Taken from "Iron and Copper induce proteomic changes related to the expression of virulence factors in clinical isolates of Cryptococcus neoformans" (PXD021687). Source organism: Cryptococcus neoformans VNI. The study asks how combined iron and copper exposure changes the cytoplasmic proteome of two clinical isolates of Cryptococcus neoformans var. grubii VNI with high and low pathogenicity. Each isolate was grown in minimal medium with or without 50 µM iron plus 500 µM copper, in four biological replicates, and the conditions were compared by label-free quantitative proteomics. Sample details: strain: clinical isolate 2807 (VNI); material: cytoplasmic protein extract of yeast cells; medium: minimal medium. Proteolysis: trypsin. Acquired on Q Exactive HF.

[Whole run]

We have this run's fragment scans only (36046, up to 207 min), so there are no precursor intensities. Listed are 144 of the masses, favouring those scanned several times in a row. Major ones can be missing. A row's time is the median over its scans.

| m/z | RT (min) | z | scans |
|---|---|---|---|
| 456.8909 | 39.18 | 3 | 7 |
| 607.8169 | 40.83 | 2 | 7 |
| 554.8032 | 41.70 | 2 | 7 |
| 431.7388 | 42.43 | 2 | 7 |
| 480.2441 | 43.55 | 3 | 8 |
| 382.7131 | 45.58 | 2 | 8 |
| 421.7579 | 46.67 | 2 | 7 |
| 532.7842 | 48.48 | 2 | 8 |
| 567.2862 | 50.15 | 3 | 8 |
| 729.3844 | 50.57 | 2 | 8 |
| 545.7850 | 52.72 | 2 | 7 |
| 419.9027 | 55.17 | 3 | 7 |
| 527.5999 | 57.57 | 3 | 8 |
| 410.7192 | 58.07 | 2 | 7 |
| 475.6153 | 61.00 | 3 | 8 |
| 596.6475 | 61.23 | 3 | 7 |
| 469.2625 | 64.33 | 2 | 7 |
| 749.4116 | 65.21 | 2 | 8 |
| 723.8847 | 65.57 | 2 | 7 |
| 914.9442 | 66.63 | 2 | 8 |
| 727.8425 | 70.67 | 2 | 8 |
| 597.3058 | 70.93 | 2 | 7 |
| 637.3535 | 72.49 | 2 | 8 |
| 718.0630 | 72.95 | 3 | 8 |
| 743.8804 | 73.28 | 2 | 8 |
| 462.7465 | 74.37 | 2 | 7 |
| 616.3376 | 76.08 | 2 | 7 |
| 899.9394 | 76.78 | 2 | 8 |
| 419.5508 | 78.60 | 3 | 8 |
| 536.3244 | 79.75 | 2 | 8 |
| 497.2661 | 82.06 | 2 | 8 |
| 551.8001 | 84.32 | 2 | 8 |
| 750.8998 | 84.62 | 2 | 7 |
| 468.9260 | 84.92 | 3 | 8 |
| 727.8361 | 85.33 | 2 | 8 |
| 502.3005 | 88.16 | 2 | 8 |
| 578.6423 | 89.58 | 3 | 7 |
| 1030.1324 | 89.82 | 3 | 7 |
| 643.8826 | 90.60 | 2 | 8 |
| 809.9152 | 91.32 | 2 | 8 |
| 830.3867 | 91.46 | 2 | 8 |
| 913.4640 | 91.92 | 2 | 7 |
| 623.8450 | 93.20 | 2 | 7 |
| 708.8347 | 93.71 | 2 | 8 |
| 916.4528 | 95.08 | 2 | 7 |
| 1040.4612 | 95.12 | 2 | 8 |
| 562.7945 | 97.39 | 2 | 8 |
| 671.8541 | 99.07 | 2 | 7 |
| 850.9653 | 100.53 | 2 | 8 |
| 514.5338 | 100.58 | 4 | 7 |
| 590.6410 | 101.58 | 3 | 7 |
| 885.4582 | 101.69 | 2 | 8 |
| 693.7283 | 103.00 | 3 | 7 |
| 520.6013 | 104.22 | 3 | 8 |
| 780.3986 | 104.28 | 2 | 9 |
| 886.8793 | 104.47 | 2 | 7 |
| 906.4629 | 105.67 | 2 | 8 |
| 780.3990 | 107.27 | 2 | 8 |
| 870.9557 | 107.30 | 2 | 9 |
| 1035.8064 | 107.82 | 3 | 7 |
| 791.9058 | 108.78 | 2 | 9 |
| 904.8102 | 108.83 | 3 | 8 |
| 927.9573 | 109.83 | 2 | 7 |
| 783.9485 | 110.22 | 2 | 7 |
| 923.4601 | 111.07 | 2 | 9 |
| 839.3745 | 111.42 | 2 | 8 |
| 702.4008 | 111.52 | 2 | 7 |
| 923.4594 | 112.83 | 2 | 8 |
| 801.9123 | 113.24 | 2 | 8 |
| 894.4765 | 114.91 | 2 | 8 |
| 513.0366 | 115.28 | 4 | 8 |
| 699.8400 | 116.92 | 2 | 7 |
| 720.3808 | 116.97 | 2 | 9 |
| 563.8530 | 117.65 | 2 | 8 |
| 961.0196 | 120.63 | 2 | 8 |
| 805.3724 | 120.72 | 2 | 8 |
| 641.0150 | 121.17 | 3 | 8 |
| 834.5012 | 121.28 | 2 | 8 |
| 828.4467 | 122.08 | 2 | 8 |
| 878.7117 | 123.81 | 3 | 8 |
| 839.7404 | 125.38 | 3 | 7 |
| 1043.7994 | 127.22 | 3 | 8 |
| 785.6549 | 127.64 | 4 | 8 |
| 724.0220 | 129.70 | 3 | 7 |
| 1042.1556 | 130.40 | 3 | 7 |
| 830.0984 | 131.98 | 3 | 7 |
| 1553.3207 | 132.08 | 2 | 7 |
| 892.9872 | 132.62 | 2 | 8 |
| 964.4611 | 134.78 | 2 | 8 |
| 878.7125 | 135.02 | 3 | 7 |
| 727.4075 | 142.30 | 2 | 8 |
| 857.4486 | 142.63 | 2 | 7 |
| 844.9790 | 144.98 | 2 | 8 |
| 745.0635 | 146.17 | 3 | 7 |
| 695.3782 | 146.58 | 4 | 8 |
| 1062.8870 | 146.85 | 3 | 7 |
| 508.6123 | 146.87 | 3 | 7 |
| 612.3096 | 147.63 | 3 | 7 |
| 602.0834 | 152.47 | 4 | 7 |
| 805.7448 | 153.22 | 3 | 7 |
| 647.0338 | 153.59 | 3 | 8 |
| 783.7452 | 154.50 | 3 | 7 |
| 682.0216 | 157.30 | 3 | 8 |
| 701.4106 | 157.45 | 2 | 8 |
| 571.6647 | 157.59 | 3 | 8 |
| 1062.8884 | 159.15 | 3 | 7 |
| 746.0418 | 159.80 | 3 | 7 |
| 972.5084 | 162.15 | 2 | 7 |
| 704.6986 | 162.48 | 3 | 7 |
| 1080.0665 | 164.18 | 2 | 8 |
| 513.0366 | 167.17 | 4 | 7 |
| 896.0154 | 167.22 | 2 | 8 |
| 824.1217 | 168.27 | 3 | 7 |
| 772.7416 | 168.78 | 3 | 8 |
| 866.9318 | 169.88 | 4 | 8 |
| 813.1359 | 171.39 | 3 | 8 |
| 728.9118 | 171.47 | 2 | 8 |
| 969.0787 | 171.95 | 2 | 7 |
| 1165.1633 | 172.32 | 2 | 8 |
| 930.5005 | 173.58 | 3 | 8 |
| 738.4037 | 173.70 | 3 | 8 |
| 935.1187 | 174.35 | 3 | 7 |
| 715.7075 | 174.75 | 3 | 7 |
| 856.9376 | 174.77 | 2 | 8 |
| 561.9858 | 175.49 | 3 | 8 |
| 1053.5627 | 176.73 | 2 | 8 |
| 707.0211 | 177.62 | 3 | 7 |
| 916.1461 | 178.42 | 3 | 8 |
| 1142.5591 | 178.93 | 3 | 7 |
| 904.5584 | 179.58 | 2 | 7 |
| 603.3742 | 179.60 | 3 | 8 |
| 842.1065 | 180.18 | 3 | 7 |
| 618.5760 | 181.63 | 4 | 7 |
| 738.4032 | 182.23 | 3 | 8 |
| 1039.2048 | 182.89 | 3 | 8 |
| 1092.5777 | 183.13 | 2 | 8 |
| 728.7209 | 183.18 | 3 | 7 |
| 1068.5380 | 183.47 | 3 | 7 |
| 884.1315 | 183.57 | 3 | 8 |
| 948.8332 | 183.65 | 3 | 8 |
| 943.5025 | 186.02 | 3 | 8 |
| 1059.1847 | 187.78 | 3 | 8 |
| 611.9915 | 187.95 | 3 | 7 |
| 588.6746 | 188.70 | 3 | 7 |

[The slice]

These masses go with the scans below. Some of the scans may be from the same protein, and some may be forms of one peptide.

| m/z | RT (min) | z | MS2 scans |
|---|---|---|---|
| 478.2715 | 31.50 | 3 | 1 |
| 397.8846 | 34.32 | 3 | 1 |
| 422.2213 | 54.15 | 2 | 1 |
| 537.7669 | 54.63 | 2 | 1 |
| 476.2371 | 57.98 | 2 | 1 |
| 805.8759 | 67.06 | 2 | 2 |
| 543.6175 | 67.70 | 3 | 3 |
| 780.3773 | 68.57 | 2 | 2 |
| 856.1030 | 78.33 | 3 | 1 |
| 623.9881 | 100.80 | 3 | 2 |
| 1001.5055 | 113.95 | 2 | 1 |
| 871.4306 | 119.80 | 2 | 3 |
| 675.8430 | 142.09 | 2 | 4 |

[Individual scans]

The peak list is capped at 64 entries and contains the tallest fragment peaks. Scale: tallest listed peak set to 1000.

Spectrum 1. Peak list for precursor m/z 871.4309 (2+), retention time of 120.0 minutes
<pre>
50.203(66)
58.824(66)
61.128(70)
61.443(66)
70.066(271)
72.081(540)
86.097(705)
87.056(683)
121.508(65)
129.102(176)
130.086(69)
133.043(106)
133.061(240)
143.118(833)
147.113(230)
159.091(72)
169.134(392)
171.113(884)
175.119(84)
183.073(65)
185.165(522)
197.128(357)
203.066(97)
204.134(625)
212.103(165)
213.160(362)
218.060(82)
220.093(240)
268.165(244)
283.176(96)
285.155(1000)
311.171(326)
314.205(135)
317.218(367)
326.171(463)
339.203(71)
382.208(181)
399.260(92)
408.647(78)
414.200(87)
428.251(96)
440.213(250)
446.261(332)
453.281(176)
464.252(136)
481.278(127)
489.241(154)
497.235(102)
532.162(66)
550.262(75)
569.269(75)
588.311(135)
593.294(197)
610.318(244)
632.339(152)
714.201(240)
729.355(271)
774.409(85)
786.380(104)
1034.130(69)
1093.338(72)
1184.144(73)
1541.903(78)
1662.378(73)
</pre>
Rank 1: GINPVEGWDAAWELGK
Certainty: secure, 99%
Annotated peaks: imm(P) (70.066), imm(V) (72.081), imm(L/I) (86.097), imm(N) (87.056), y1-18 (129.102), y1-17 (130.086), a2 (143.118), y1 (147.113), imm(W) (159.091), int PV-28 (169.134), b2 (171.113), int PV (197.128), y2 (204.134), int NP (212.103), b3 (285.155), int NPV (311.171), y3 (317.218), int PVE (326.171), b4 (382.208), y4-18 (428.251), int NPVE (440.213), y4 (446.261), a5 (453.281), b5-17 (464.252), b5 (481.278), int PVEGW (569.269), b6-17 (593.294), b6 (610.318), y5 (632.339), y13(2+) (729.355), y7 (774.409), y14(2+) (786.380)

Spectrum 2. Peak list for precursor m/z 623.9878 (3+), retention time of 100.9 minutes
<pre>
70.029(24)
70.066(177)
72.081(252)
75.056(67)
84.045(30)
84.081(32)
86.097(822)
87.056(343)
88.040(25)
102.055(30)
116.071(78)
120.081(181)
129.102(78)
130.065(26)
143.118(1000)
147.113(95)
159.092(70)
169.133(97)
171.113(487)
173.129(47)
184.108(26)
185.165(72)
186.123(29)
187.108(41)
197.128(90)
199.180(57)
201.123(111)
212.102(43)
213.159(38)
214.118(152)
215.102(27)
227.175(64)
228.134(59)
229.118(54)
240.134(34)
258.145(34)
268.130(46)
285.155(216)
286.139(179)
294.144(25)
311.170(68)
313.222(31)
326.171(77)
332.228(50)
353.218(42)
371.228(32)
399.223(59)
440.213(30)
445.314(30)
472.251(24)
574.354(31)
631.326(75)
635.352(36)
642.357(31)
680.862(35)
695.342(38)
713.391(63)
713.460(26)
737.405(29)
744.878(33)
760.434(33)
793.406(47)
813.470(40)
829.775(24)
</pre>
Compared with scan 1, this peptide measures about 128.09 Da heavier. Recurring here: that scan's b2, b3 and y1. Moved by the same mass, divided by the ion's charge: scan 1's y2 to 332.228 (y3 here), y3 to 445.314 (y4 here), y4 to 574.354 (y5 here), y5 to 760.434 (y6 here), y13(2+) to 793.406 (y14(2+) here).
Rank 1: GINPVEGWDAAWELGKK
Certainty: secure, 99%
Annotated peaks: imm(P) (70.066), imm(V) (72.081), imm(E-18) (84.045), imm(K-17) (84.081), imm(L/I) (86.097), imm(N) (87.056), imm(D) (88.040), imm(E) (102.055), y1-18 (129.102), a2 (143.118), y1 (147.113), imm(W) (159.092), int PV-28 (169.133), b2 (171.113), int NP-28 (184.108), int GK (186.123), int PV (197.128), int VE-28 (201.123), int NP (212.102), int IN (228.134), int VE (229.118), b3-17 (268.130), b3 (285.155), int VEG (286.139), int NPV (311.170), int PVE (326.171), y3 (332.228), int NPVE (440.213), y4 (445.314), y5 (574.354), y12(2+) (695.342), y13(2+) (744.878), y6 (760.434), y14(2+) (793.406)

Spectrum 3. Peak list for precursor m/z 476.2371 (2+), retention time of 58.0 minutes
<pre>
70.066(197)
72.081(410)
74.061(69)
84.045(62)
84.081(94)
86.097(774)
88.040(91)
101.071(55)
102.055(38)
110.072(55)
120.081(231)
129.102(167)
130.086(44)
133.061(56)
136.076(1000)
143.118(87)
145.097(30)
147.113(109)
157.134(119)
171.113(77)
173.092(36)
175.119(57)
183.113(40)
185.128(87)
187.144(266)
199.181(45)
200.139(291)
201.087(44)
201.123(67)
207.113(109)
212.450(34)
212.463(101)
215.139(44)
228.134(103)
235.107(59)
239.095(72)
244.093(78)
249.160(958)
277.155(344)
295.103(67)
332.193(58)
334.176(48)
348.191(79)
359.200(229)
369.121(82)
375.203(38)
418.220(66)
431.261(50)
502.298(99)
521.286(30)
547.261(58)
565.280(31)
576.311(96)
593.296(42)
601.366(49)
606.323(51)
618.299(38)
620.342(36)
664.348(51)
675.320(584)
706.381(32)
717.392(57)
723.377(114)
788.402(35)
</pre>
Rank 1: YLGAEGWR
Certainty: secure, 99%
Annotated peaks: imm(E-18) (84.045), imm(L/I) (86.097), imm(E) (102.055), imm(Y) (136.076), int LG-28 (143.118), int LG (171.113), int AE-28 (173.092), y1 (175.119), int AE (201.087), a2 (249.160), b2 (277.155), b3 (334.176), y3 (418.220), y4 (547.261), y5 (618.299), y6 (675.320), y7 (788.402)

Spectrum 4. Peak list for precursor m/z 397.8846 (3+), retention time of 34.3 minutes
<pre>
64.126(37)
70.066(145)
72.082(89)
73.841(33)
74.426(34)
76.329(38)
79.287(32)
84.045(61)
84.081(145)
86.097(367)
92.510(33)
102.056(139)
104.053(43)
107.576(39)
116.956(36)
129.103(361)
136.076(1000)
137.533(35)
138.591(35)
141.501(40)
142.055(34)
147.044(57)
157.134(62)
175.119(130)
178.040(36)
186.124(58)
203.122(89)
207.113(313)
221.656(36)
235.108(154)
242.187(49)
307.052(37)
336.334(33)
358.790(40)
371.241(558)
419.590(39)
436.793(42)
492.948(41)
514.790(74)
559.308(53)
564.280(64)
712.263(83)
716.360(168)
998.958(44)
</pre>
Rank 1: YALKDTEPVR
Certainty: probable, 95%
Annotated peaks: imm(P) (70.066), imm(V) (72.082), imm(E-18) (84.045), imm(K-17) (84.081), imm(L/I) (86.097), imm(E) (102.056), imm(Y) (136.076), y1 (175.119), y3(2+) (186.124), a2 (207.113), b2 (235.108), int LK (242.187), y3 (371.241), y9(2+) (514.790), y6 (716.360)

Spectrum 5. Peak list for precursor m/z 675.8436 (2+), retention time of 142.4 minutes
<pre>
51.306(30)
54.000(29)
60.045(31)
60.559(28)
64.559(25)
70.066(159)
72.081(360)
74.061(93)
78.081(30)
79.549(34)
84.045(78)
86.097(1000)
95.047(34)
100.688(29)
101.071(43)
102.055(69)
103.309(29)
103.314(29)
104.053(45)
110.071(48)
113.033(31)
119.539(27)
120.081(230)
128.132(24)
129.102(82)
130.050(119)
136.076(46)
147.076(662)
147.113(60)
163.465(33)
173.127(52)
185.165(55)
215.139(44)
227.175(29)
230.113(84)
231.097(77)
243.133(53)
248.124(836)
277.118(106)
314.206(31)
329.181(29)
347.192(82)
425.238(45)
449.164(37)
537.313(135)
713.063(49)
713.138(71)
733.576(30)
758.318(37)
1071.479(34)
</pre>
Rank 1: FEGDSLIELVTQ
Certainty: probable, 90%
Annotated peaks: imm(S) (60.045), imm(V) (72.081), imm(T) (74.061), imm(E-18) (84.045), imm(L/I) (86.097), imm(Q) (101.071), imm(E) (102.055), imm(F) (120.081), y1-17 (130.050), y1 (147.076), int IE-28 (215.139), int LI (227.175), y2-18 (230.113), y2-17 (231.097), int IE (243.133), y2 (248.124), b2 (277.118), int SLI (314.206), y3-18 (329.181), y3 (347.192), b4 (449.164)

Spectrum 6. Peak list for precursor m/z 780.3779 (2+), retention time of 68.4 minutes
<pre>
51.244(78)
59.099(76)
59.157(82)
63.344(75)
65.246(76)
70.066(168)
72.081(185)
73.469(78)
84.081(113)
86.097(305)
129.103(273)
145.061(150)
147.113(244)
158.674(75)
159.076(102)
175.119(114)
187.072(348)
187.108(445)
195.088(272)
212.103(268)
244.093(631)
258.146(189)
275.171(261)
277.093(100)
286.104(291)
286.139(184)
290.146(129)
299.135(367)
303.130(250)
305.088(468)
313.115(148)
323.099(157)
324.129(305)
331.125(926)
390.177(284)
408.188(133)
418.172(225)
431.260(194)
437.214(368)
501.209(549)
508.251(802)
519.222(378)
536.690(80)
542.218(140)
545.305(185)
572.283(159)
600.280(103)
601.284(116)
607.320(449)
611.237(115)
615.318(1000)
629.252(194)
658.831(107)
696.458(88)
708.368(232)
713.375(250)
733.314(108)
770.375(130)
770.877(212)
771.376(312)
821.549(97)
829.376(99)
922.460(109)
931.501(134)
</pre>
Rank 1: DAGSPNSPQVVAFDR
Certainty: secure, 99%
Annotated peaks: imm(P) (70.066), imm(V) (72.081), int GS (145.061), a2 (159.076), y1 (175.119), b2 (187.072), int PN (212.103), b3 (244.093), y2 (290.146), int SPN (299.135), a4 (303.130), b4-18 (313.115), b4 (331.125), y3 (437.214), y4 (508.251), b6 (542.218), y5 (607.320), b7-18 (611.237), y11(2+) (615.318), b7 (629.252), y12(2+) (658.831), parent-18(2+) (771.376), y8 (931.501)

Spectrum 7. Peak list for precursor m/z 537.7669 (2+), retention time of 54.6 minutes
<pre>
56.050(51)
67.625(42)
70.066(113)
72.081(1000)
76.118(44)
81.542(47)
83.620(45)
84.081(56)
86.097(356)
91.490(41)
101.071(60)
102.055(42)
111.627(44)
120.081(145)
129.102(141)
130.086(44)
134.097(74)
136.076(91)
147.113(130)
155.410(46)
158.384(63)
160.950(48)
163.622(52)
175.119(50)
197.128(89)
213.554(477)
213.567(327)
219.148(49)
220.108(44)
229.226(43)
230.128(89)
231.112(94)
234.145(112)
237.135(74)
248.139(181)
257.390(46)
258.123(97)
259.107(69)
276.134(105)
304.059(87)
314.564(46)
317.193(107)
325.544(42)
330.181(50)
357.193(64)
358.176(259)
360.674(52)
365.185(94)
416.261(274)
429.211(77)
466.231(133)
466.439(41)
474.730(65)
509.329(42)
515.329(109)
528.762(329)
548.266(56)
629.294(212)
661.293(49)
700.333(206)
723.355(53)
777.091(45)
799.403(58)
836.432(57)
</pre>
Rank 1: QFVAYTMSK
Certainty: secure, 99%
Annotated peaks: imm(V) (72.081), imm(K-17) (84.081), a1 (101.071), imm(F) (120.081), y1-18 (129.102), y1-17 (130.086), imm(Y) (136.076), y1 (147.113), y2 (234.145), a2 (248.139), b2-18 (258.123), b2-17 (259.107), b2 (276.134), b3-18 (357.193), b3-17 (358.176), y3 (365.185), b4-17 (429.211), y4 (466.231), parent-18(2+) (528.762), y5 (629.294), y6 (700.333), y7 (799.403)

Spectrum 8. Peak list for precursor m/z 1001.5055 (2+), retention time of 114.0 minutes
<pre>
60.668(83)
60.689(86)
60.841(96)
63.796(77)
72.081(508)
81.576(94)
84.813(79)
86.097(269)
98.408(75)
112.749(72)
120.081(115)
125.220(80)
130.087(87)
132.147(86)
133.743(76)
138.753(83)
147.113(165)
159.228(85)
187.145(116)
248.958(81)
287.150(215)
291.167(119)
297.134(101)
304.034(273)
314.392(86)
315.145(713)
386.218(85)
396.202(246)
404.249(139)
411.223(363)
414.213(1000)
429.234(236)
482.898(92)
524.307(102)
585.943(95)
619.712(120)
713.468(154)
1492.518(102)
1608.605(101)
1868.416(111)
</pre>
Rank 1: QWVPASGQAWTSLADLGSK
Certainty: probable, 90%
Annotated peaks: imm(V) (72.081), imm(L/I) (86.097), y1-17 (130.087), y1 (147.113), a2 (287.150), y3 (291.167), b2-18 (297.134), b2 (315.145), a3 (386.218), b3-18 (396.202), y4 (404.249), b3 (414.213)

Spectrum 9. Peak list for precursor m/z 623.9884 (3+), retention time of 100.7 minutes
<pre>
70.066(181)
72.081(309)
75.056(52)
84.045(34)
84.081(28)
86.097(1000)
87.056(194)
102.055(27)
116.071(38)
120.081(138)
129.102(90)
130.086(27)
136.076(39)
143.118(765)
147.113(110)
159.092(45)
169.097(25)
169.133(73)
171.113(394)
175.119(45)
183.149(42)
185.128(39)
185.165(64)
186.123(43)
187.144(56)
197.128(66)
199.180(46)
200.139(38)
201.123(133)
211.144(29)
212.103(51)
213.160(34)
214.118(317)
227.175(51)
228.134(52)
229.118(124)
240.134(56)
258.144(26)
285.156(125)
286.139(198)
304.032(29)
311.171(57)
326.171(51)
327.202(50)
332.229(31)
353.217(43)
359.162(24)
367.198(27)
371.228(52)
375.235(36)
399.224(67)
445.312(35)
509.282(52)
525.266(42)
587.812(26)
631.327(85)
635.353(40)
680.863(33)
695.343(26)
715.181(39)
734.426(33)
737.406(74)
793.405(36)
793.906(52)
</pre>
Same precursor as scan 2 and at about the same time. The peaks in common include that scan's b2, b3, y1, y3, y4, y12(2+) and y14(2+).
Rank 1: GINPVEGWDAAWELGKK
Certainty: probable, 90%
Annotated peaks: imm(P) (70.066), imm(V) (72.081), imm(E-18) (84.045), imm(K-17) (84.081), imm(L/I) (86.097), imm(N) (87.056), imm(E) (102.055), y1-18 (129.102), y1-17 (130.086), a2 (143.118), y1 (147.113), imm(W) (159.092), int PV-28 (169.133), b2 (171.113), int GK (186.123), int PV (197.128), int IN-28 (200.139), int VE-28 (201.123), int NP (212.103), int IN (228.134), int VE (229.118), b3 (285.156), int VEG (286.139), int NPV (311.171), int PVE (326.171), y3 (332.229), y4 (445.312), y12(2+) (695.343), y14(2+) (793.405), y14(2+) 13C (793.906)

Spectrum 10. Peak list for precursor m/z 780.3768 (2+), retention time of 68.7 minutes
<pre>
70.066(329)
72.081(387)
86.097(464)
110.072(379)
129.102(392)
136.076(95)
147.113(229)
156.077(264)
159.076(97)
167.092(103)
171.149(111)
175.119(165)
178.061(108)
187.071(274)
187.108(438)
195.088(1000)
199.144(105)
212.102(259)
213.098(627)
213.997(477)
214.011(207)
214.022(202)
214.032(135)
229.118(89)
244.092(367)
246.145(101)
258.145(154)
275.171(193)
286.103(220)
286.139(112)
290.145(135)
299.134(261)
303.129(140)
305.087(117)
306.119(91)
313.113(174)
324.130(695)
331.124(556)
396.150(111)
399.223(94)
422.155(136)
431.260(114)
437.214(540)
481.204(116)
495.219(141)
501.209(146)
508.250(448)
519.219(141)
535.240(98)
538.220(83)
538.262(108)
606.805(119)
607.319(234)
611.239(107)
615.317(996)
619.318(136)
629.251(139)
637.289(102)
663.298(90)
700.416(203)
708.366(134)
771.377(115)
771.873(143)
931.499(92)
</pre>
The same precursor as scan 6 and at about the same time. Recurring here: that scan's b7, y1, y2, y3, y4, y5, y8 and y11(2+).
Rank 1: DAGSPNSPQVVAFDR
Certainty: secure, 99%
Annotated peaks: imm(P) (70.066), imm(V) (72.081), a2 (159.076), y1 (175.119), b2 (187.071), b3 (244.092), y2 (290.145), int SPN (299.134), a4 (303.129), b4-18 (313.113), b4 (331.124), y3 (437.214), y4 (508.250), y11-17(2+) (606.805), y5 (607.319), b7-18 (611.239), y11(2+) (615.317), b7 (629.251), parent-18(2+) (771.377), parent-18(2+) 13C (771.873), y8 (931.499)

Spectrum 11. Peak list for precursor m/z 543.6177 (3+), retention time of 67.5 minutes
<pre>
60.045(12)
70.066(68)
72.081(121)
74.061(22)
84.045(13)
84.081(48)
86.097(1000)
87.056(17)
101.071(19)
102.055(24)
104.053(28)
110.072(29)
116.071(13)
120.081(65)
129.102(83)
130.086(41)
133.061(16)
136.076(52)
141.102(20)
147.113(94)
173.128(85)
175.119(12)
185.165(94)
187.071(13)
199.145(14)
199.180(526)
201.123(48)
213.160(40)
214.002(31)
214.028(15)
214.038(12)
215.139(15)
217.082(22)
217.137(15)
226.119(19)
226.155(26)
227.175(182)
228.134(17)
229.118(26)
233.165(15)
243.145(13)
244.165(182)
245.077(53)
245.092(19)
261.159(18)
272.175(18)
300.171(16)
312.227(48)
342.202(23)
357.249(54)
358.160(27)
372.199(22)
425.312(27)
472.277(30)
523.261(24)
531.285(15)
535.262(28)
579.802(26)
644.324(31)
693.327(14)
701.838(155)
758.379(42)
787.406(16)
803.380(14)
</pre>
Rank 1: not identified

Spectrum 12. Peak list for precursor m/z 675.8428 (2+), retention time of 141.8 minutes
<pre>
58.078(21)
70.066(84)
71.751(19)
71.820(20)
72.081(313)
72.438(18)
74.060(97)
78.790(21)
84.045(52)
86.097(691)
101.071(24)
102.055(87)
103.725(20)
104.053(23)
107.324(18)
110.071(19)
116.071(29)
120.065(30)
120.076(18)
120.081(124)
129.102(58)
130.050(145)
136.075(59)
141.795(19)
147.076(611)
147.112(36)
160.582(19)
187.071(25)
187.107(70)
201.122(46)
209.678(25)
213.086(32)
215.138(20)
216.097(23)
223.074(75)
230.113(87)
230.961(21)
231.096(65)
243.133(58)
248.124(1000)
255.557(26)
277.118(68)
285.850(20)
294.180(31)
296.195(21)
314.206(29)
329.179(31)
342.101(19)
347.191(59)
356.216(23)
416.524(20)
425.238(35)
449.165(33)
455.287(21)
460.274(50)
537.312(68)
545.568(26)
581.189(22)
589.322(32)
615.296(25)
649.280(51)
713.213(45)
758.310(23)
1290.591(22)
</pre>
The same precursor as scan 5. Recurring here: scan 5's b2, b4, y1, y2 and y3.
Rank 1: FEGDSLIELVTQ
Certainty: secure, 99%
Annotated peaks: imm(V) (72.081), imm(T) (74.060), imm(E-18) (84.045), imm(L/I) (86.097), imm(Q) (101.071), imm(E) (102.055), imm(F) (120.081), y1-17 (130.050), y1 (147.076), int EG (187.071), int SL (201.122), int IE-28 (215.138), y2-18 (230.113), y2-17 (231.096), int IE (243.133), y2 (248.124), b2 (277.118), int SLI-18 (296.195), int SLI (314.206), y3-18 (329.179), y3 (347.191), int LIE (356.216), b4 (449.165), int IELV (455.287), y4 (460.274), y5 (589.322), b6 (649.280)

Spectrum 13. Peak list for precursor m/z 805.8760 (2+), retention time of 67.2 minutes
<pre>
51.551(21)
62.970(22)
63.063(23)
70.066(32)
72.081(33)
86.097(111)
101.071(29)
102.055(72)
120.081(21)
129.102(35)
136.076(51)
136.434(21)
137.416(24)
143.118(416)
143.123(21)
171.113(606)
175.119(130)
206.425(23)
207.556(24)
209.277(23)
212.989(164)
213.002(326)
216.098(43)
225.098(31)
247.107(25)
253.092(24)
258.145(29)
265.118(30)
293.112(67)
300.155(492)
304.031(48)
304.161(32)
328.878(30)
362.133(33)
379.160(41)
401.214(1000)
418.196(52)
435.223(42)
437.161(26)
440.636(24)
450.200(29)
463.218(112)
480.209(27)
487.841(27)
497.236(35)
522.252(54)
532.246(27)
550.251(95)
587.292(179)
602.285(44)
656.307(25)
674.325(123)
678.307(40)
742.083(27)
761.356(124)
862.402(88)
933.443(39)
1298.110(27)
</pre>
Rank 1: GIEYSQATSSWPER
Certainty: secure, 99%
Annotated peaks: imm(P) (70.066), imm(L/I) (86.097), imm(Q) (101.071), imm(E) (102.055), imm(Y) (136.076), a2 (143.118), b2 (171.113), y1 (175.119), int SQ (216.098), int EY-28 (265.118), int EY (293.112), b3 (300.155), y2 (304.161), int YSQ (379.160), y3 (401.214), a4 (435.223), int YSQA (450.200), b4 (463.218), y9-18(2+) (522.252), b5 (550.251), y4 (587.292), y11(2+) (656.307), y5 (674.325), b6 (678.307), y6 (761.356), y7 (862.402), y8 (933.443)

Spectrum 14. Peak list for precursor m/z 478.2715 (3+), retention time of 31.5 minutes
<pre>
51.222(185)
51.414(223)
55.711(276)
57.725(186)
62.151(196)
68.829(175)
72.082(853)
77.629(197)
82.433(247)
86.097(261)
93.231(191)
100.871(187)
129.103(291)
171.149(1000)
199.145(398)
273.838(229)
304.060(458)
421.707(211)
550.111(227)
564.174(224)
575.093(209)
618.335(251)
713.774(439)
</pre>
Rank 1: no confident match

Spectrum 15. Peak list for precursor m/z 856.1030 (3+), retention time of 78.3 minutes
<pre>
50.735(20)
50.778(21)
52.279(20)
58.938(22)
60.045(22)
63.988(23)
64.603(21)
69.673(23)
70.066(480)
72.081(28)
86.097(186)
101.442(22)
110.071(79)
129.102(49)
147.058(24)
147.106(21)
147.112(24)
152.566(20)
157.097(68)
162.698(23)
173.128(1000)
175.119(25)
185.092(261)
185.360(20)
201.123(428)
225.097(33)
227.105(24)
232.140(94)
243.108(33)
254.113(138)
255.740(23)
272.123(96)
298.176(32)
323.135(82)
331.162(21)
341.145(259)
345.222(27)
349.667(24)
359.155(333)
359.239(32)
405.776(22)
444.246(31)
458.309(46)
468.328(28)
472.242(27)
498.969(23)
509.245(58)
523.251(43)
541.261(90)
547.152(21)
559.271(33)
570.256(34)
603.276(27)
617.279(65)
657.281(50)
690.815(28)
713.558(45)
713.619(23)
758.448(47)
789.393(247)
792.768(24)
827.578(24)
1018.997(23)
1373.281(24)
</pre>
Rank 1: SIPSSSPNSPPSSAHFVESNVLIGR
Certainty: probable, 90%
Annotated peaks: a1 (60.045), imm(P) (70.066), imm(V) (72.081), imm(L/I) (86.097), imm(H) (110.071), int PS-28 (157.097), a2 (173.128), y1 (175.119), int PS (185.092), b2 (201.123), y2 (232.140), int PSS-18 (254.113), int PSS (272.123), b3 (298.176), y3 (345.222), int PSSS (359.155), y8(2+) (444.246), y4 (458.309), b5 (472.242), b6-18 (541.261), b6 (559.271), y7 (758.448), y23(3+) (789.393)

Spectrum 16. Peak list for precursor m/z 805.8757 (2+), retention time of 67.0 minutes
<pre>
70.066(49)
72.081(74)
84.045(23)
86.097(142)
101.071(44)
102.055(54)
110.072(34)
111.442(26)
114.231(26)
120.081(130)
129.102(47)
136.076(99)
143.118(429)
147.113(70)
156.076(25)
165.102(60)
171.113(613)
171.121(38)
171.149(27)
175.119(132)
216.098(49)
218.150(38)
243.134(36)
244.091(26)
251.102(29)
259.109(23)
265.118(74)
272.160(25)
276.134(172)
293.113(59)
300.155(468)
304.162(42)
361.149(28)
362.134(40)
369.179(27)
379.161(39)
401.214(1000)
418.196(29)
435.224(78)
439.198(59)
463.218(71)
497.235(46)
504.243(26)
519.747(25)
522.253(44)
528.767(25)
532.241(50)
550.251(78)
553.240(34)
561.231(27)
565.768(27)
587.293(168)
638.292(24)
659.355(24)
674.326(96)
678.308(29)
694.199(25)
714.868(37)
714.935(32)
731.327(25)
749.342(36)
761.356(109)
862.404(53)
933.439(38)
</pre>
Same precursor as scan 13 and at about the same time. Shared peaks include scan 13's y1, y2, y3, y4, y5, y6, y7 and y8.
Rank 1: GIEYSQATSSWPER
Certainty: secure, 99%
Annotated peaks: imm(P) (70.066), imm(E-18) (84.045), imm(L/I) (86.097), imm(Q) (101.071), imm(E) (102.055), imm(Y) (136.076), a2 (143.118), b2 (171.113), y1 (175.119), int SQ (216.098), int IE (243.134), int YS (251.102), int EY-28 (265.118), a3 (272.160), int EY (293.113), b3 (300.155), y2 (304.162), int SSW (361.149), int YSQ (379.161), y3 (401.214), a4 (435.224), b4 (463.218), y9-18(2+) (522.253), b5-18 (532.241), b5 (550.251), y10-18(2+) (565.768), y4 (587.293), y5 (674.326), b6 (678.308), b7 (749.342), y6 (761.356), y7 (862.404), y8 (933.439)

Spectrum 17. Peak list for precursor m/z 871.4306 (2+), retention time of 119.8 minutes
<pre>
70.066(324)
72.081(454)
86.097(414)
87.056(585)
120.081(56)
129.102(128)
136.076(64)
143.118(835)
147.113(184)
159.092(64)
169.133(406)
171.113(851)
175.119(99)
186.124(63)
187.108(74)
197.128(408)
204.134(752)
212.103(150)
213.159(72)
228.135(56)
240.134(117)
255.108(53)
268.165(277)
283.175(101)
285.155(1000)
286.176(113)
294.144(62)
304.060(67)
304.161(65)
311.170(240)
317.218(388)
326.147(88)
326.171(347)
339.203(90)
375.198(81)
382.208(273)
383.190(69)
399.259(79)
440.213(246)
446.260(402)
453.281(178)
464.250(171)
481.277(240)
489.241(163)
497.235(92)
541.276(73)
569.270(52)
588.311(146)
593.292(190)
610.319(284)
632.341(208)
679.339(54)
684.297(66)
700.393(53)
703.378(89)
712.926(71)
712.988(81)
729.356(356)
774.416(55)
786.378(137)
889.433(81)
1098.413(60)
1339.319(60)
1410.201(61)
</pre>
The same precursor as scan 1 and at about the same time. Recurring here: that scan's y1, y2, y3, y4, y5, y7, y13(2+) and y14(2+).
Rank 1: GINPVEGWDAAWELGK
Certainty: secure, 99%
Annotated peaks: imm(P) (70.066), imm(V) (72.081), imm(L/I) (86.097), imm(N) (87.056), y1-18 (129.102), a2 (143.118), y1 (147.113), imm(W) (159.092), int PV-28 (169.133), b2 (171.113), y2-18 (186.124), y2-17 (187.108), int PV (197.128), y2 (204.134), int NP (212.103), int IN (228.135), b3 (285.155), int NPV (311.170), y3 (317.218), int PVE (326.171), b4 (382.208), int PVEG (383.190), int NPVE (440.213), y4 (446.260), a5 (453.281), b5-17 (464.250), b5 (481.277), int PVEGW (569.270), b6-17 (593.292), b6 (610.319), y5 (632.341), int PVEGWD (684.297), y6 (703.378), y13(2+) (729.356), y7 (774.416), y14(2+) (786.378), y8 (889.433)

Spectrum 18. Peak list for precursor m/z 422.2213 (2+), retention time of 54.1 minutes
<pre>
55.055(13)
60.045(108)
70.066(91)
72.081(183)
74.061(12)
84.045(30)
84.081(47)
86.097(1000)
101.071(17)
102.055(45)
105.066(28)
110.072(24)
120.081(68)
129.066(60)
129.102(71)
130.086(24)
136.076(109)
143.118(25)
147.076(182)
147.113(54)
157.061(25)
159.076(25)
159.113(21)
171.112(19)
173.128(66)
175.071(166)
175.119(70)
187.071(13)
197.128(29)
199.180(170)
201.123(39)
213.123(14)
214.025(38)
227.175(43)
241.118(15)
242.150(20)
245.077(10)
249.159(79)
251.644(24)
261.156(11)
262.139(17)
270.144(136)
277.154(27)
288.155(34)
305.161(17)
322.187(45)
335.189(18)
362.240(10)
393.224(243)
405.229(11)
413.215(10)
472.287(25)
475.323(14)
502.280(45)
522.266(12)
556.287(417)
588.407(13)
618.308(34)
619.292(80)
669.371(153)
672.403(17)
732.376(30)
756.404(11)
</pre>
Rank 1: SSLYAFR
Certainty: secure, 99%
Annotated peaks: a1 (60.045), imm(L/I) (86.097), imm(F) (120.081), imm(Y) (136.076), a2 (147.076), b2-18 (157.061), int SL-28 (173.128), b2 (175.071), y1 (175.119), int SL (201.123), int LY-28 (249.159), b3-18 (270.144), int LY (277.154), b3 (288.155), y2-17 (305.161), y2 (322.187), y5(2+) (335.189), y3 (393.224), parent-18(2+) (413.215), y4 (556.287), y5 (669.371), y6 (756.404)

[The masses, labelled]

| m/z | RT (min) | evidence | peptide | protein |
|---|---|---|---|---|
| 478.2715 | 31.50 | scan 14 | no label | - |
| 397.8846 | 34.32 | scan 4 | YALKDTEPVR | Enhancer of mRNA-decapping protein 4 (J9VR72) |
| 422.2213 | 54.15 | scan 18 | SSLYAFR | Enhancer of mRNA-decapping protein 4 (J9VR72) |
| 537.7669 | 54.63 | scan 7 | QFVAYTMSK | Enhancer of mRNA-decapping protein 4 (J9VR72) |
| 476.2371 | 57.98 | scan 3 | YLGAEGWR | Hydrolase (J9VYQ7) |
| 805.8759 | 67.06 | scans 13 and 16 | GIEYSQATSSWPER | Hydrolase (J9VYQ7) |
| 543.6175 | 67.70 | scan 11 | no label | - |
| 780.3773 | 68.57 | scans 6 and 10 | DAGSPNSPQVVAFDR | Enhancer of mRNA-decapping protein 4 (J9VR72) |
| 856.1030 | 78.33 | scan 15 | SIPSSSPNSPPSSAHFVESNVLIGR | Enhancer of mRNA-decapping protein 4 (J9VR72) |
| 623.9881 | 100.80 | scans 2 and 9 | GINPVEGWDAAWELGKK | Maintenance of telomere capping protein 1 (J9VNZ4) |
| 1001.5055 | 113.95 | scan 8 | QWVPASGQAWTSLADLGSK | Hydrolase (J9VYQ7) |
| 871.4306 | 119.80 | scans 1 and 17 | GINPVEGWDAAWELGK | Maintenance of telomere capping protein 1 (J9VNZ4) |
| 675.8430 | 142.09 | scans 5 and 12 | FEGDSLIELVTQ | Hydrolase (J9VYQ7) |

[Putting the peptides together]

- Scans 1, 2, 9 and 17: 2 peptides of Maintenance of telomere capping protein 1 (CNAG_06673, J9VNZ4). These scans cover residues 298-314 of its 475 residues.
- Scans 3, 5, 8, 12, 13 and 16: 4 peptides of Hydrolase (CNAG_01584, J9VYQ7). These scans cover residues 50-68, 272-285 and 302-321 of its 321 residues.
- Scans 4, 6, 7, 10, 15 and 18: 5 peptides of Enhancer of mRNA-decapping protein 4 (CNAG_04954, J9VR72). These scans cover residues 372-380, 546-570 and 625-656 of its 1238 residues.